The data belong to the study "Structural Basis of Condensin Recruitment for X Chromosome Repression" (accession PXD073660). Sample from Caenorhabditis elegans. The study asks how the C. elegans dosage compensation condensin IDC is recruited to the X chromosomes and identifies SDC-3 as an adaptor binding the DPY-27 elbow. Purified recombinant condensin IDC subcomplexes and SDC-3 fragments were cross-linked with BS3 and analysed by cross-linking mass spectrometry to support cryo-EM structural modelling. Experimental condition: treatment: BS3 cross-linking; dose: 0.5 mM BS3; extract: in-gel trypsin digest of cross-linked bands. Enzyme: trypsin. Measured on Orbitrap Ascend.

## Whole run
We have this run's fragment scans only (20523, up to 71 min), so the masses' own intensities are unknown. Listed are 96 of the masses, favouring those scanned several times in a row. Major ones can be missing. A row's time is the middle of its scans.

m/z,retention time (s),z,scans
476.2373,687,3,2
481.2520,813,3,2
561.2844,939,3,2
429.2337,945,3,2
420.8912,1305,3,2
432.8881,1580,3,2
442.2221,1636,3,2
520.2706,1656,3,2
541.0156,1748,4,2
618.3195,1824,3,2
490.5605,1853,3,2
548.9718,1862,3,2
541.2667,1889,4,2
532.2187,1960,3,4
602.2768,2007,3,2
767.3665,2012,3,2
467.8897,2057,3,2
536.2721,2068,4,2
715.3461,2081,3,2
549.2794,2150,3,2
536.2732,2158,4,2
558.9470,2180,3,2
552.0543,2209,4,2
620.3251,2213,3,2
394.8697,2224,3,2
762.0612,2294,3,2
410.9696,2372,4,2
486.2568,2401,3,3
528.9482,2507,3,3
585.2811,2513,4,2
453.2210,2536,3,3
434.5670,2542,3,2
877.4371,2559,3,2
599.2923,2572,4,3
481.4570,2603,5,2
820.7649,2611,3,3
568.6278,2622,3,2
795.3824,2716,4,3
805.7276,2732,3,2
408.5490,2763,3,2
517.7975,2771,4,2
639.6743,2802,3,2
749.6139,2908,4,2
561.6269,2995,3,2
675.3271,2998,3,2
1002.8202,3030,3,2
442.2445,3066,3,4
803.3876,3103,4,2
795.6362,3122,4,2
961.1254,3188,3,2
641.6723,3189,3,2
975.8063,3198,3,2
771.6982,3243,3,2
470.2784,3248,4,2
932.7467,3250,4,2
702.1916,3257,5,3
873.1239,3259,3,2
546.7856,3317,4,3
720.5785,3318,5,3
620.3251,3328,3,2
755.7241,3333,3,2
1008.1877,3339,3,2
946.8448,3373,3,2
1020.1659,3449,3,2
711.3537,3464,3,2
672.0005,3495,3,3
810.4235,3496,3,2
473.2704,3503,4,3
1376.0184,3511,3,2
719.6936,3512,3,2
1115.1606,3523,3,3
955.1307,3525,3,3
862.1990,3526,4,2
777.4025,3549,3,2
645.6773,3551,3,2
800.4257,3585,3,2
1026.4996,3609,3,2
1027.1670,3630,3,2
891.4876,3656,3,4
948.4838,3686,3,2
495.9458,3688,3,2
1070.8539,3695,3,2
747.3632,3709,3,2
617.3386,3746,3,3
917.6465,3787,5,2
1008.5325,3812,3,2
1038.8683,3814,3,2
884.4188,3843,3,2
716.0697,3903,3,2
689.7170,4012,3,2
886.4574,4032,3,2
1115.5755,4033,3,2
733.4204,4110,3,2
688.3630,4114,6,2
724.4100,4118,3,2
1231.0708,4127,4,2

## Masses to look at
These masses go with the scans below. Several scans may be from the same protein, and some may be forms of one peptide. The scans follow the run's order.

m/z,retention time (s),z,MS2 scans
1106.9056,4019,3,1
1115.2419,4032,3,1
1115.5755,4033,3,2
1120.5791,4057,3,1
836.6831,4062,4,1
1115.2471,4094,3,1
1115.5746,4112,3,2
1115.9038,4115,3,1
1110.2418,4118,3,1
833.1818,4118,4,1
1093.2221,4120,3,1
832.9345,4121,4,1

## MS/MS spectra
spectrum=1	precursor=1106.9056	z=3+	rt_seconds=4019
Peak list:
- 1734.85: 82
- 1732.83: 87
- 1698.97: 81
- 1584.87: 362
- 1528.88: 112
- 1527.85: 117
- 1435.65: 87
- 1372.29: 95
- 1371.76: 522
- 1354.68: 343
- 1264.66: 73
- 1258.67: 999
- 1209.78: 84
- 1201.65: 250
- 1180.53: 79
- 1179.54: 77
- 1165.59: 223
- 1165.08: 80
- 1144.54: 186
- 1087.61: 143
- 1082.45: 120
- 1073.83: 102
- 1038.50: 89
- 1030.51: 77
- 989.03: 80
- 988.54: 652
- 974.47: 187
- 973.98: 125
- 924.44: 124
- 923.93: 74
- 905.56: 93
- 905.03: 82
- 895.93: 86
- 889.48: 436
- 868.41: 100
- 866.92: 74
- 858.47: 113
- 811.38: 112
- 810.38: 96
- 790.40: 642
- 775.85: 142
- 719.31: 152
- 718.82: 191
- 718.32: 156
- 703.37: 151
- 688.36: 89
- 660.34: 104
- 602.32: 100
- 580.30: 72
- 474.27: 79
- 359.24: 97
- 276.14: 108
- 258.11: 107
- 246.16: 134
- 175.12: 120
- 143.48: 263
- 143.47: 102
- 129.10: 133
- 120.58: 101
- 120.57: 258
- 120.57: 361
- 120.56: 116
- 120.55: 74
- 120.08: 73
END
Peak labels: y1 +R (175.12) | y2 +A (246.16) | y3 +I (359.24) | y4 +D (474.27) | y5 +Q (602.32) | y6 +T (703.37) | y7 +S (790.40) | y8 +V (889.48) | y9 +V (988.54) | y10 +V (1087.61) | y11 +N (1201.65) | y12 +G (1258.67) | y13 +L (1371.76) | y15 +GV (1527.85) | y16 +G (1584.87) | b2 +M[Oxidation]K (276.14) | b13^2+ (719.31) | b14^2+ +I (775.85) | b15^2+ +A (811.38) | b19^2+ (974.47) | int(EQ) (258.11) | F immonium (120.08)
Hits: {"M[Oxidation]KP[Oxidation]GC[Carbamidomethyl]EQFAVAADIALGGVLGNVVVSTQDIAR": "35%"}

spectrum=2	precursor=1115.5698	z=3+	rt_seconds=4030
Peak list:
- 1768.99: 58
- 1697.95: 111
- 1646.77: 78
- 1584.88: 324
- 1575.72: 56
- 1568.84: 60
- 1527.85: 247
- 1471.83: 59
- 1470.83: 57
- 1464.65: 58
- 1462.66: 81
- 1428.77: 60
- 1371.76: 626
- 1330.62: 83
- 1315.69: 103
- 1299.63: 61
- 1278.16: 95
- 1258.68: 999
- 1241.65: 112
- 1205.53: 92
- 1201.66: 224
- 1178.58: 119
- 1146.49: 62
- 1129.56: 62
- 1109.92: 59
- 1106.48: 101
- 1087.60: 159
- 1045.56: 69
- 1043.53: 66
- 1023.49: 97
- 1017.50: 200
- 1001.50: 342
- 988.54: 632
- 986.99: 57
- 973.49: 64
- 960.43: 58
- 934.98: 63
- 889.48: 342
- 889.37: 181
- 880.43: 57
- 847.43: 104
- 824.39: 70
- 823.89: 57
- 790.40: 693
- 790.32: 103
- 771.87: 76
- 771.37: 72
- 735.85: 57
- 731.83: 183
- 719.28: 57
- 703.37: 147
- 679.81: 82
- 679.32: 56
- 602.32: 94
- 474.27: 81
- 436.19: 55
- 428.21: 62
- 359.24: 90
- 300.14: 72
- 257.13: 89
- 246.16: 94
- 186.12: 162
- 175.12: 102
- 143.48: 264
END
Peak labels: y1 +R (175.12) | y2 +A (246.16) | y3 +I (359.24) | y4 +D (474.27) | y5 +Q (602.32) | y6 +T (703.37) | y7 +S (790.40) | y8 +V (889.48) | y9 +V (988.54) | y10 +V (1087.60) | y11 +N (1201.66) | y12 +G (1258.68) | y13 +L (1371.76) | y14 +V (1470.83) | y15 +G (1527.85) | y16 +G (1584.88) | y17 +L (1697.95) | y18 +A (1768.99) | b22^2+ (1129.56) | b25^2+ +VVV (1278.16) | y12-NH3 (1241.65) | b2-H2O (300.14) | int(QDIA) (428.21) | int(PGC[Carbamidomethyl]EQF) (719.28) | y14 isotope (1471.83)
Hits: {"[Acetyl]-M[Oxidation]KPGC[Carbamidomethyl]EQFAVAADIALGGVLGNVVVSTQDIAR": "35%", "M[Oxidation]K[Acetyl]PGC[Carbamidomethyl]EQFAVAADIALGGVLGNVVVSTQDIAR": "30%"}

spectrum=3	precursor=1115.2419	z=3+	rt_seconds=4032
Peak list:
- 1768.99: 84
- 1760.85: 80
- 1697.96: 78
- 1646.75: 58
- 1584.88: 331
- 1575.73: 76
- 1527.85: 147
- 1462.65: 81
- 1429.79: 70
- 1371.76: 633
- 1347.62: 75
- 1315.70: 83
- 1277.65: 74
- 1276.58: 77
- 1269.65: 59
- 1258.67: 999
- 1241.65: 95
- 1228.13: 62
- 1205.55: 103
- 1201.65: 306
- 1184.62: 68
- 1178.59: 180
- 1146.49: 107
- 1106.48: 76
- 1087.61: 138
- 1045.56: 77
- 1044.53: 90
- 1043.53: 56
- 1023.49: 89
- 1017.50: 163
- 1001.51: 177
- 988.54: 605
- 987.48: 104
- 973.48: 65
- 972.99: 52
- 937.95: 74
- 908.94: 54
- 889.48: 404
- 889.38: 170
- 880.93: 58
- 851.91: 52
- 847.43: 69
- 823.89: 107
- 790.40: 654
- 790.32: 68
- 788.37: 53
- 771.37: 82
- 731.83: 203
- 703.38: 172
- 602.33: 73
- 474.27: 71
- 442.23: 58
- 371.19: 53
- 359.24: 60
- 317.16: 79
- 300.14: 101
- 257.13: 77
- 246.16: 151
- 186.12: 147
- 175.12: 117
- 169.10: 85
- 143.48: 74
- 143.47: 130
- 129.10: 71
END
Peak labels: y1 +R (175.12) | y2 +A (246.16) | y3 +I (359.24) | y4 +D (474.27) | y5 +Q (602.33) | y6 +T (703.38) | y7 +S (790.40) | y8 +V (889.48) | y9 +V (988.54) | y10 +V (1087.61) | y11 +N (1201.65) | y12 +G (1258.67) | y13 +L (1371.76) | y15 +GV (1527.85) | y16 +G (1584.88) | y17 +L (1697.96) | y18 +A (1768.99) | b2 +MK[Carbamidomethyl] (317.16) | b9 (1106.48) | b10 +V (1205.55) | b11 +A (1276.58) | b12 +A (1347.62) | b13 +D (1462.65) | b13^2+ (731.83) | b14 +I (1575.73) | b14^2+ (788.37) | b15 +A (1646.75) | b15^2+ (823.89) | b17^2+ +LG (908.94) | b20^2+ +GVL (1043.53) | b23^2+ +GNV (1178.59) | b24^2+ +V (1228.13) | b25^2+ +V (1277.65) | y11-NH3 (1184.62) | y12-NH3 (1241.65) | b2-NH3 (300.14) | int(AADI) (371.19)
Hits: {"MK[Carbamidomethyl]PGC[Carbamidomethyl]EQFAVAADIALGGVLGNVVVSTQDIAR": "65%", "M[Carbamidomethyl]KPGC[Carbamidomethyl]EQFAVAADIALGGVLGNVVVSTQDIAR": "10%"}

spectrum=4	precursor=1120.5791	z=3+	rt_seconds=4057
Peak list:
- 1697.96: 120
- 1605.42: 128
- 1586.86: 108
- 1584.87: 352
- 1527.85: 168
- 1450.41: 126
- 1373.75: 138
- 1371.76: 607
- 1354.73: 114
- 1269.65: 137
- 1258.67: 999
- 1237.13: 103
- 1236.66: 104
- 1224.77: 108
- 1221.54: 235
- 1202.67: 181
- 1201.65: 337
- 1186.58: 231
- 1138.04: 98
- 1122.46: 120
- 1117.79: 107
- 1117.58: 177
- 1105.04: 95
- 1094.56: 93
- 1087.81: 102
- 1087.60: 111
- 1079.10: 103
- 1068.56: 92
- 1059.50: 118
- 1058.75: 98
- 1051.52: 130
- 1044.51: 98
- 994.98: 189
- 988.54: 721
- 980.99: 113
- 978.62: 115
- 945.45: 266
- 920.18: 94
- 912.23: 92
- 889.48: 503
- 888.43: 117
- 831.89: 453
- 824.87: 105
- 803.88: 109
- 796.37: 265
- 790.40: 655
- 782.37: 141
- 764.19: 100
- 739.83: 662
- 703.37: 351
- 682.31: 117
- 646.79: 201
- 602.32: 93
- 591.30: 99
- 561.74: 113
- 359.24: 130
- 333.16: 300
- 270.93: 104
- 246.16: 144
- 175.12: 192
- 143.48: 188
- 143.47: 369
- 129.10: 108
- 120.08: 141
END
Peak labels: y1 +R (175.12) | y2 +A (246.16) | y3 +I (359.24) | y5 +QD (602.32) | y6 +T (703.37) | y7 +S (790.40) | y8 +V (889.48) | y9 +V (988.54) | y10 +V (1087.60) | y11 +N (1201.65) | y12 +G (1258.67) | y13 +L (1371.76) | y15 +GV (1527.85) | y16 +G (1584.87) | y17 +L (1697.96) | b2 +M[Oxidation]K[Carbamidomethyl] (333.16) | b9 (1122.46) | b9^2+ (561.74) | b10 +V (1221.54) | b11^2+ +A (646.79) | b12^2+ +A (682.31) | b13^2+ +D (739.83) | b14^2+ +I (796.37) | b15^2+ +A (831.89) | b16^2+ +L (888.43) | b18^2+ +GG (945.45) | b19^2+ +V (994.98) | b20^2+ +L (1051.52) | b23^2+ +GNV (1186.58) | y13-NH3 (1354.73) | F immonium (120.08)
Hits: {"M[Oxidation]K[Carbamidomethyl]PGC[Carbamidomethyl]EQFAVAADIALGGVLGNVVVSTQDIAR": "65%", "[Carbamidomethyl]-M[Oxidation]KPGC[Carbamidomethyl]EQFAVAADIALGGVLGNVVVSTQDIAR": "10%"}

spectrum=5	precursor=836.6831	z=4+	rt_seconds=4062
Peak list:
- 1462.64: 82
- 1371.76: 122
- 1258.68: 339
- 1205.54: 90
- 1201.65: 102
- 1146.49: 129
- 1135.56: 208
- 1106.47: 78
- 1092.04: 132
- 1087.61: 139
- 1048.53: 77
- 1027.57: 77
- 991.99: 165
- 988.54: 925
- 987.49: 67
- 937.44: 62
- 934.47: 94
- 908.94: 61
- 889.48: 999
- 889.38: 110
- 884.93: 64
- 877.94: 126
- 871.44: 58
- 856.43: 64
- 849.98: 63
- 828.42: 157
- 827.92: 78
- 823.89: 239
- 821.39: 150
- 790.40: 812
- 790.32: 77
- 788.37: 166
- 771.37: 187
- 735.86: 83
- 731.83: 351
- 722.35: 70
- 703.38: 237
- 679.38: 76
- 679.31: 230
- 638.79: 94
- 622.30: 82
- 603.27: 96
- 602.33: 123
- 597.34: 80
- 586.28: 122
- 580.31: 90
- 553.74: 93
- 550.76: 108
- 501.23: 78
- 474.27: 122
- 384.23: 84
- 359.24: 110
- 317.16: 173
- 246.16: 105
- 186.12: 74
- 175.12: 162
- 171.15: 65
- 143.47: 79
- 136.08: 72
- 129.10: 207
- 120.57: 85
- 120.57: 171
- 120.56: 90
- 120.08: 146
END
Peak labels: y1 +R (175.12) | y2 +A (246.16) | y3 +I (359.24) | y4 +D (474.27) | y5 +Q (602.33) | y6 +T (703.38) | y7 +S (790.40) | y8 +V (889.48) | y9 +V (988.54) | y10 +V (1087.61) | y11 +N (1201.65) | y12 +G (1258.68) | y13 +L (1371.76) | b2 +MK[Carbamidomethyl] (317.16) | b9 (1106.47) | b9^2+ (553.74) | b10 +V (1205.54) | b10^2+ (603.27) | b11^2+ +A (638.79) | b13 +AD (1462.64) | b13^2+ (731.83) | b14^2+ +I (788.37) | b15^2+ +A (823.89) | b17^2+ +LG (908.94) | b18^2+ +G (937.44) | int(VLGN) (384.23) | F immonium (120.08)
Hits: {"MK[Carbamidomethyl]PGC[Carbamidomethyl]EQFAVAADIALGGVLGNVVVSTQDIAR": "55%", "M[Carbamidomethyl]KPGC[Carbamidomethyl]EQFAVAADIALGGVLGNVVVSTQDIAR": "10%"}

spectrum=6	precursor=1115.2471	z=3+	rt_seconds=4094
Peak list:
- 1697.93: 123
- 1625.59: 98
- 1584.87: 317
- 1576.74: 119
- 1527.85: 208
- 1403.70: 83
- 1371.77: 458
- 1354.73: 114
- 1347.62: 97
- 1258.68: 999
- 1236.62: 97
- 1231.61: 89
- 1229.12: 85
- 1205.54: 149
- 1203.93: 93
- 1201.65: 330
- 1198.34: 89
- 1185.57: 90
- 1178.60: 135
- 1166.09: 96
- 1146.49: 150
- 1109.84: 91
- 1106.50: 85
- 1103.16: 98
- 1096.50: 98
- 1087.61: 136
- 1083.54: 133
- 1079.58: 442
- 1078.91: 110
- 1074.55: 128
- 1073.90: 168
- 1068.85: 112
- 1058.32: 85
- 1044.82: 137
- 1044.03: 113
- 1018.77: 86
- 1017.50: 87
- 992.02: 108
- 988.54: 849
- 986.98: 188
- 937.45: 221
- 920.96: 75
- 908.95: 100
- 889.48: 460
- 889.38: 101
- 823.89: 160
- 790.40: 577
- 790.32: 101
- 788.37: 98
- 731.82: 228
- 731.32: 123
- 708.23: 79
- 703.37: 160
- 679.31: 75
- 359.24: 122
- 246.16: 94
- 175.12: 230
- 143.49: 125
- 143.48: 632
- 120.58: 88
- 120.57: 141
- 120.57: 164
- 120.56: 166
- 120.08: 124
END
Peak labels: y1 +R (175.12) | y2 +A (246.16) | y3 +I (359.24) | y6 +TQD (703.37) | y7 +S (790.40) | y8 +V (889.48) | y9 +V (988.54) | y10 +V (1087.61) | y11 +N (1201.65) | y12 +G (1258.68) | y13 +L (1371.77) | y15 +GV (1527.85) | y16 +G (1584.87) | y17 +L (1697.93) | b10 (1205.54) | b12 +AA (1347.62) | b13^2+ +D (731.82) | b14^2+ +I (788.37) | b15^2+ +A (823.89) | b17^2+ +LG (908.95) | b18^2+ +G (937.45) | b19^2+ +V (986.98) | b23^2+ (1178.60) | y13-NH3 (1354.73) | F immonium (120.08)
Hits: {"MK[Carbamidomethyl]PGC[Carbamidomethyl]EQFAVAADIALGGVLGNVVVSTQDIAR": "35%", "MKPGC[Carbamidomethyl]E[Carbamidomethyl]QFAVAADIALGGVLGNVVVSTQDIAR": "15%", "M[Carbamidomethyl]KPGC[Carbamidomethyl]EQFAVAADIALGGVLGNVVVSTQDIAR": "10%"}

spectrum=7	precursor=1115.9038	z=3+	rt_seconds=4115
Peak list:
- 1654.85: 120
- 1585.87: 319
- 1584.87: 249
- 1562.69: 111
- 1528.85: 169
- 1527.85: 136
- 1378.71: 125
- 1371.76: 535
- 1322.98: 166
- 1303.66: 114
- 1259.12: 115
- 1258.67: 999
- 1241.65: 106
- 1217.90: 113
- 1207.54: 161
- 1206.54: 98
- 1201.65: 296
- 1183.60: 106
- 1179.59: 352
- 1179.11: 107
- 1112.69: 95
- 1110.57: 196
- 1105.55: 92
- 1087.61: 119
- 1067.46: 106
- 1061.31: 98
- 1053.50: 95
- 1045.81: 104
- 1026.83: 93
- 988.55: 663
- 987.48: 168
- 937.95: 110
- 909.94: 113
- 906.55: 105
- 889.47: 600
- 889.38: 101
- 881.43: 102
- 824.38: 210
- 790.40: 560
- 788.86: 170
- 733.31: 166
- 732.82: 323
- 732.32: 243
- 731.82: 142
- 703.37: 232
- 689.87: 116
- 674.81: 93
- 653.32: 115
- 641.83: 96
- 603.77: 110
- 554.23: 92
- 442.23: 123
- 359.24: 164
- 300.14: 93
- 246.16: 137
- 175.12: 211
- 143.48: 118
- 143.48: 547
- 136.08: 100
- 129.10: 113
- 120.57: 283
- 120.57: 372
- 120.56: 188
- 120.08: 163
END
Peak labels: y1 +R (175.12) | y2 +A (246.16) | y3 +I (359.24) | y6 +TQD (703.37) | y7 +S (790.40) | y8 +V (889.47) | y9 +V (988.55) | y10 +V (1087.61) | y11 +N (1201.65) | y12 +G (1258.67) | y13 +L (1371.76) | y15 +GV (1527.85) | y16 +G (1584.87) | b10 (1207.54) | b13^2+ +AAD (732.82) | b16^2+ +IAL (881.43) | b17^2+ +G (909.94) | b23^2+ (1179.59) | y12-NH3 (1241.65) | F immonium (120.08) | y15 isotope (1528.85) | y16 isotope (1585.87)
Hits: {"M[Oxidation]K[Carbamyl]PGC[Carbamidomethyl]EQFAVAADIALGGVLGNVVVSTQDIAR": "25%", "[Carbamyl]-M[Oxidation]KPGC[Carbamidomethyl]EQFAVAADIALGGVLGNVVVSTQDIAR": "5%"}

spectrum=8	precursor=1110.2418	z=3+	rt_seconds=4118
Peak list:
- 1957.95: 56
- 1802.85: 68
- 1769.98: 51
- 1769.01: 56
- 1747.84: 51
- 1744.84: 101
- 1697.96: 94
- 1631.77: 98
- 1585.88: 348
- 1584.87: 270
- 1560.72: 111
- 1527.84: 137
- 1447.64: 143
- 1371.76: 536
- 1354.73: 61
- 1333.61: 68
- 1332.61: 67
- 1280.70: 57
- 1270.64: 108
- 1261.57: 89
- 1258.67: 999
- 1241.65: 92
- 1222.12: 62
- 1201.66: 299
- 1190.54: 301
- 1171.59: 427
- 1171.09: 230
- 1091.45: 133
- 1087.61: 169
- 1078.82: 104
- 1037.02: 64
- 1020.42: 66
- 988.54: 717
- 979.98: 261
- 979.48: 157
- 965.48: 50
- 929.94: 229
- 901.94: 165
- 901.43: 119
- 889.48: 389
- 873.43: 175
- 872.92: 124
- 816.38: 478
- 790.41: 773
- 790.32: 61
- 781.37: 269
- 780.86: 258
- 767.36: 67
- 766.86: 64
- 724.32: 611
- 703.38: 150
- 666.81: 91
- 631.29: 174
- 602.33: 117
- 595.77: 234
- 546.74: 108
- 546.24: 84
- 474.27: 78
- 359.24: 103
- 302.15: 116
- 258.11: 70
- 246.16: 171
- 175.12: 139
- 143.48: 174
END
Peak labels: y1 +R (175.12) | y2 +A (246.16) | y3 +I (359.24) | y4 +D (474.27) | y5 +Q (602.33) | y6 +T (703.38) | y7 +S (790.41) | y8 +V (889.48) | y9 +V (988.54) | y10 +V (1087.61) | y11 +N (1201.66) | y12 +G (1258.67) | y13 +L (1371.76) | y15 +GV (1527.84) | y16 +G (1584.87) | y17 +L (1697.96) | b2 +[Delta:H(2)C(2)]-M[Oxidation]K (302.15) | b9^2+ (546.24) | b10 +V (1190.54) | b10^2+ (595.77) | b11 +A (1261.57) | b11^2+ (631.29) | b12 +A (1332.61) | b12^2+ (666.81) | b13 +D (1447.64) | b13^2+ (724.32) | b14 +I (1560.72) | b14^2+ (780.86) | b15 +A (1631.77) | b15^2+ (816.38) | b16 +L (1744.84) | b16^2+ (872.92) | b17^2+ +G (901.43) | b18^2+ +G (929.94) | b19 +V (1957.95) | b19^2+ (979.48) | b23^2+ (1171.09) | y12-NH3 (1241.65) | y13-NH3 (1354.73) | int(EQ) (258.11) | b9^2+ isotope (546.74) | b14^2+ isotope (781.37) | b16^2+ isotope (873.43) | b17^2+ isotope (901.94) | b19^2+ isotope (979.98) | b23^2+ isotope (1171.59) | b12 isotope (1333.61) | y16 isotope (1585.88)
Hits: {"[Delta:H(2)C(2)]-M[Oxidation]KPGC[Carbamidomethyl]EQFAVAADIALGGVLGNVVVSTQDIAR": "35%"}

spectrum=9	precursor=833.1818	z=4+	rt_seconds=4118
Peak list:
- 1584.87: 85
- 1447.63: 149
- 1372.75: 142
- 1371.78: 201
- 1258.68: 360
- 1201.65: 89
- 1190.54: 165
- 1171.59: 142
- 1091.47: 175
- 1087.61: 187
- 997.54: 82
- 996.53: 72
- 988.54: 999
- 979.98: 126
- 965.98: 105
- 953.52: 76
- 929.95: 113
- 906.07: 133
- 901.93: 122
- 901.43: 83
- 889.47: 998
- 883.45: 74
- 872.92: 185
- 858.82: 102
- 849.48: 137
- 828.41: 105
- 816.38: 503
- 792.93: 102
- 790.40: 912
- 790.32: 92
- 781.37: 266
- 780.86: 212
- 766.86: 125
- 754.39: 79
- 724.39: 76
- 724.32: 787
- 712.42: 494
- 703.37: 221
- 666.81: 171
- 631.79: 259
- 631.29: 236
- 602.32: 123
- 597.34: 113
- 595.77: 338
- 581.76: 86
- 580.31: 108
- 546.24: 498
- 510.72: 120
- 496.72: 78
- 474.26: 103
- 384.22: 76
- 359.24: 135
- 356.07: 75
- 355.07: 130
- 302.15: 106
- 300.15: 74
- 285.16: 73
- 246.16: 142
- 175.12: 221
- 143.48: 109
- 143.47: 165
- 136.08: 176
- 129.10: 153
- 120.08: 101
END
Peak labels: y1 +R (175.12) | y2 +A (246.16) | y3 +I (359.24) | y4 +D (474.26) | y5 +Q (602.32) | y6 +T (703.37) | y7 +S (790.40) | y8 +V (889.47) | y9 +V (988.54) | y10 +V (1087.61) | y11 +N (1201.65) | y12 +G (1258.68) | y16 (1584.87) | y16^2+ (792.93) | y17^2+ +L (849.48) | b11^2+ (631.79) | b14^2+ +ADI (781.37) | b17^2+ +ALG (901.93) | b19^2+ +GV (979.98) | b23^2+ (1171.59) | int(LGN) (285.16) | int(ADI) (300.15) | int(VLGN) (384.22) | F immonium (120.08)
Hits: {"MK[Carbamyl]PGC[Carbamidomethyl]EQFAVAADIALGGVLGNVVVSTQDIAR": "60%", "[Carbamyl]-MKPGC[Carbamidomethyl]EQFAVAADIALGGVLGNVVVSTQDIAR": "5%"}

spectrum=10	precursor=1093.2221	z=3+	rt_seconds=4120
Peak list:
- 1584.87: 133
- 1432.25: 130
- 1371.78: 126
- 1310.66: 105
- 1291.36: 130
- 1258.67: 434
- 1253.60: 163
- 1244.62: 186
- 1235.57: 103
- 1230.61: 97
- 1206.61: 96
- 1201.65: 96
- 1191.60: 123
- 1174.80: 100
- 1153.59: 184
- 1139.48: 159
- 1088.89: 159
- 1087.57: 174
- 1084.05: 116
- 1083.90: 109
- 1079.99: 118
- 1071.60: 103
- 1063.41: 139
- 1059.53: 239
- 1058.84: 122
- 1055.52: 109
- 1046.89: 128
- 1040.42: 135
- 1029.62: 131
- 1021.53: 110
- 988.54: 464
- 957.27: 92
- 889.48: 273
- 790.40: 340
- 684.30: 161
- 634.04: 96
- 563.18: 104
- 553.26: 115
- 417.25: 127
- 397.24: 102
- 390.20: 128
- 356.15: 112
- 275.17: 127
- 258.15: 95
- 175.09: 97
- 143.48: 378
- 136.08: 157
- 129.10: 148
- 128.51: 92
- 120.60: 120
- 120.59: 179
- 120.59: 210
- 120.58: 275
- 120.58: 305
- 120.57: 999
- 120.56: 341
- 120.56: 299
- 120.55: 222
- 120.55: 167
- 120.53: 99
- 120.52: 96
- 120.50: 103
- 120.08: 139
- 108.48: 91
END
Peak labels: y7 (790.40) | y8 +V (889.48) | y9 +V (988.54) | y11 +NV (1201.65) | y12 +G (1258.67) | y13 +L (1371.78) | y16 +GGV (1584.87) | b9 (1040.42) | b10 +V (1139.48) | b25^2+ (1244.62) | int(PGC[Trioxidation]EQ) (563.18) | F immonium (120.08)
Hits: {"MKPGC[Trioxidation]EQFAVAADIALGGVLGNVVVSTQDIAR": "35%"}

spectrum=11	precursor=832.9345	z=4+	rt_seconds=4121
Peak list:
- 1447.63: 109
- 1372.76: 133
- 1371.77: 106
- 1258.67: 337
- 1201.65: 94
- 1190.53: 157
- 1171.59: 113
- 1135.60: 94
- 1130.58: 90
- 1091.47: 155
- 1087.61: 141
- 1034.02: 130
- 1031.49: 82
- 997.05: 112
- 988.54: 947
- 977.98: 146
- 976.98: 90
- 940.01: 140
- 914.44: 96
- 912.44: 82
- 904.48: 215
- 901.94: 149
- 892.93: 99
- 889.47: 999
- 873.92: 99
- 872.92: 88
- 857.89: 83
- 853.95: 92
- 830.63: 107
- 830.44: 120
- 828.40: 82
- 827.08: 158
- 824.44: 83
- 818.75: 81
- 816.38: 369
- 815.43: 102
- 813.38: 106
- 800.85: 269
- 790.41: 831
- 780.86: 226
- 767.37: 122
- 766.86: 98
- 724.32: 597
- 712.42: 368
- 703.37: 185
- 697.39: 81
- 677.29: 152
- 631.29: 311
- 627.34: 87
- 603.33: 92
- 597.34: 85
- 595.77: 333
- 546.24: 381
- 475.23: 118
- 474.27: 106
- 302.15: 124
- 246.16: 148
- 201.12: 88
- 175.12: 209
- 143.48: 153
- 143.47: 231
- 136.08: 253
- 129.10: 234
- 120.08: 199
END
Peak labels: y1 +R (175.12) | y2 +A (246.16) | y4 +DI (474.27) | y6 +TQ (703.37) | y7 +S (790.41) | y8 +V (889.47) | y9 +V (988.54) | y10 +V (1087.61) | y11 +N (1201.65) | y12 +G (1258.67) | y13 +L (1371.77) | b2 +[Delta:H(2)C(2)]-M[Oxidation]K (302.15) | b9 (1091.47) | b9^2+ (546.24) | b10 +V (1190.53) | b10^2+ (595.77) | b11^2+ +A (631.29) | b13 +AD (1447.63) | b13^2+ (724.32) | b14^2+ +I (780.86) | b15^2+ +A (816.38) | b16^2+ +L (872.92) | b17-NH3^2+ (892.93) | F immonium (120.08) | y13 isotope (1372.76)
Hits: {"[Delta:H(2)C(2)]-M[Oxidation]KPGC[Carbamidomethyl]EQFAVAADIALGGVLGNVVVSTQDIAR": "70%"}

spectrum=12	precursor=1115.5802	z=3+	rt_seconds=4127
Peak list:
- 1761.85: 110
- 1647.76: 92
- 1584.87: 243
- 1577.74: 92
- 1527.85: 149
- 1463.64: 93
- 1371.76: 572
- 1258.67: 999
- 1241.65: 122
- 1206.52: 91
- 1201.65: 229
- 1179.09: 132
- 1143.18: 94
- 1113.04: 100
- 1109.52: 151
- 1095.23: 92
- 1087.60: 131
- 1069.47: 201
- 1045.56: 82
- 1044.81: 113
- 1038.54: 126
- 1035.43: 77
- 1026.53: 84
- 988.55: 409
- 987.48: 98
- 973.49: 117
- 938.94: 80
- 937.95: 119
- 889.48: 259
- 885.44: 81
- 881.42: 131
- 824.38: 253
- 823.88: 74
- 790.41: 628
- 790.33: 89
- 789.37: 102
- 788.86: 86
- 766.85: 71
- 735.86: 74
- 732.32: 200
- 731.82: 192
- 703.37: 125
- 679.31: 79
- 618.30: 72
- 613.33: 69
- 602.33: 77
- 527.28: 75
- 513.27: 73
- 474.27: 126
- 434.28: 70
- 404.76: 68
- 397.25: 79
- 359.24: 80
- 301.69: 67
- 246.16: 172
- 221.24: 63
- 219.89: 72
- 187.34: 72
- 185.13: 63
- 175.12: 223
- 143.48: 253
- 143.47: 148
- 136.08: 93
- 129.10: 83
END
Peak labels: y1 +R (175.12) | y2 +A (246.16) | y3 +I (359.24) | y4 +D (474.27) | y5 +Q (602.33) | y6 +T (703.37) | y7 +S (790.41) | y8 +V (889.48) | y9 +V (988.55) | y10 +V (1087.60) | y11 +N (1201.65) | y12 +G (1258.67) | y13 +L (1371.76) | y15 +GV (1527.85) | y16 +G (1584.87) | b13 (1463.64) | b14^2+ +I (788.86) | b15 +A (1647.76) | b15^2+ (824.38) | b18^2+ +LGG (937.95) | b19^2+ +V (987.48) | b23^2+ (1179.09) | y12-NH3 (1241.65) | int(IA) (185.13) | b14^2+ isotope (789.37)
Hits: {"M[Oxidation]K[Trimethyl]PGC[Carbamidomethyl]EQFAVAADIALGGVLGNVVVSTQDIAR": "60%", "MK[Trimethyl]P[Oxidation]GC[Carbamidomethyl]EQFAVAADIALGGVLGNVVVSTQDIAR": "20%"}

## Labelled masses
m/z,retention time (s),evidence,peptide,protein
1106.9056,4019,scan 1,M[Oxidation]KP[Oxidation]GC[Carbamidomethyl]EQFAVAADIALGGVLGNVVVSTQDIAR (only a guess),"mix-1, if the peptide is right"
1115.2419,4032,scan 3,MK[Carbamidomethyl]PGC[Carbamidomethyl]EQFAVAADIALGGVLGNVVVSTQDIAR (uncertain),"mix-1, if the peptide is right"
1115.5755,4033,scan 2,[Acetyl]-M[Oxidation]KPGC[Carbamidomethyl]EQFAVAADIALGGVLGNVVVSTQDIAR (only a guess),"mix-1, if the peptide is right"
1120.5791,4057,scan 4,M[Oxidation]K[Carbamidomethyl]PGC[Carbamidomethyl]EQFAVAADIALGGVLGNVVVSTQDIAR (uncertain),"mix-1, if the peptide is right"
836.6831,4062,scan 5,MK[Carbamidomethyl]PGC[Carbamidomethyl]EQFAVAADIALGGVLGNVVVSTQDIAR (uncertain),"mix-1, if the peptide is right"
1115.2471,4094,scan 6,MK[Carbamidomethyl]PGC[Carbamidomethyl]EQFAVAADIALGGVLGNVVVSTQDIAR (only a guess),"mix-1, if the peptide is right"
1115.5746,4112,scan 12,M[Oxidation]K[Trimethyl]PGC[Carbamidomethyl]EQFAVAADIALGGVLGNVVVSTQDIAR (uncertain),"mix-1, if the peptide is right"
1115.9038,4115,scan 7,M[Oxidation]K[Carbamyl]PGC[Carbamidomethyl]EQFAVAADIALGGVLGNVVVSTQDIAR (only a guess),"mix-1, if the peptide is right"
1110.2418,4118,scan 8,[Delta:H(2)C(2)]-M[Oxidation]KPGC[Carbamidomethyl]EQFAVAADIALGGVLGNVVVSTQDIAR (only a guess),"mix-1, if the peptide is right"
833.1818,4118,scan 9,MK[Carbamyl]PGC[Carbamidomethyl]EQFAVAADIALGGVLGNVVVSTQDIAR (uncertain),"mix-1, if the peptide is right"
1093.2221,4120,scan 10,MKPGC[Trioxidation]EQFAVAADIALGGVLGNVVVSTQDIAR (only a guess),"mix-1, if the peptide is right"
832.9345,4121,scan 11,[Delta:H(2)C(2)]-M[Oxidation]KPGC[Carbamidomethyl]EQFAVAADIALGGVLGNVVVSTQDIAR (uncertain),"mix-1, if the peptide is right"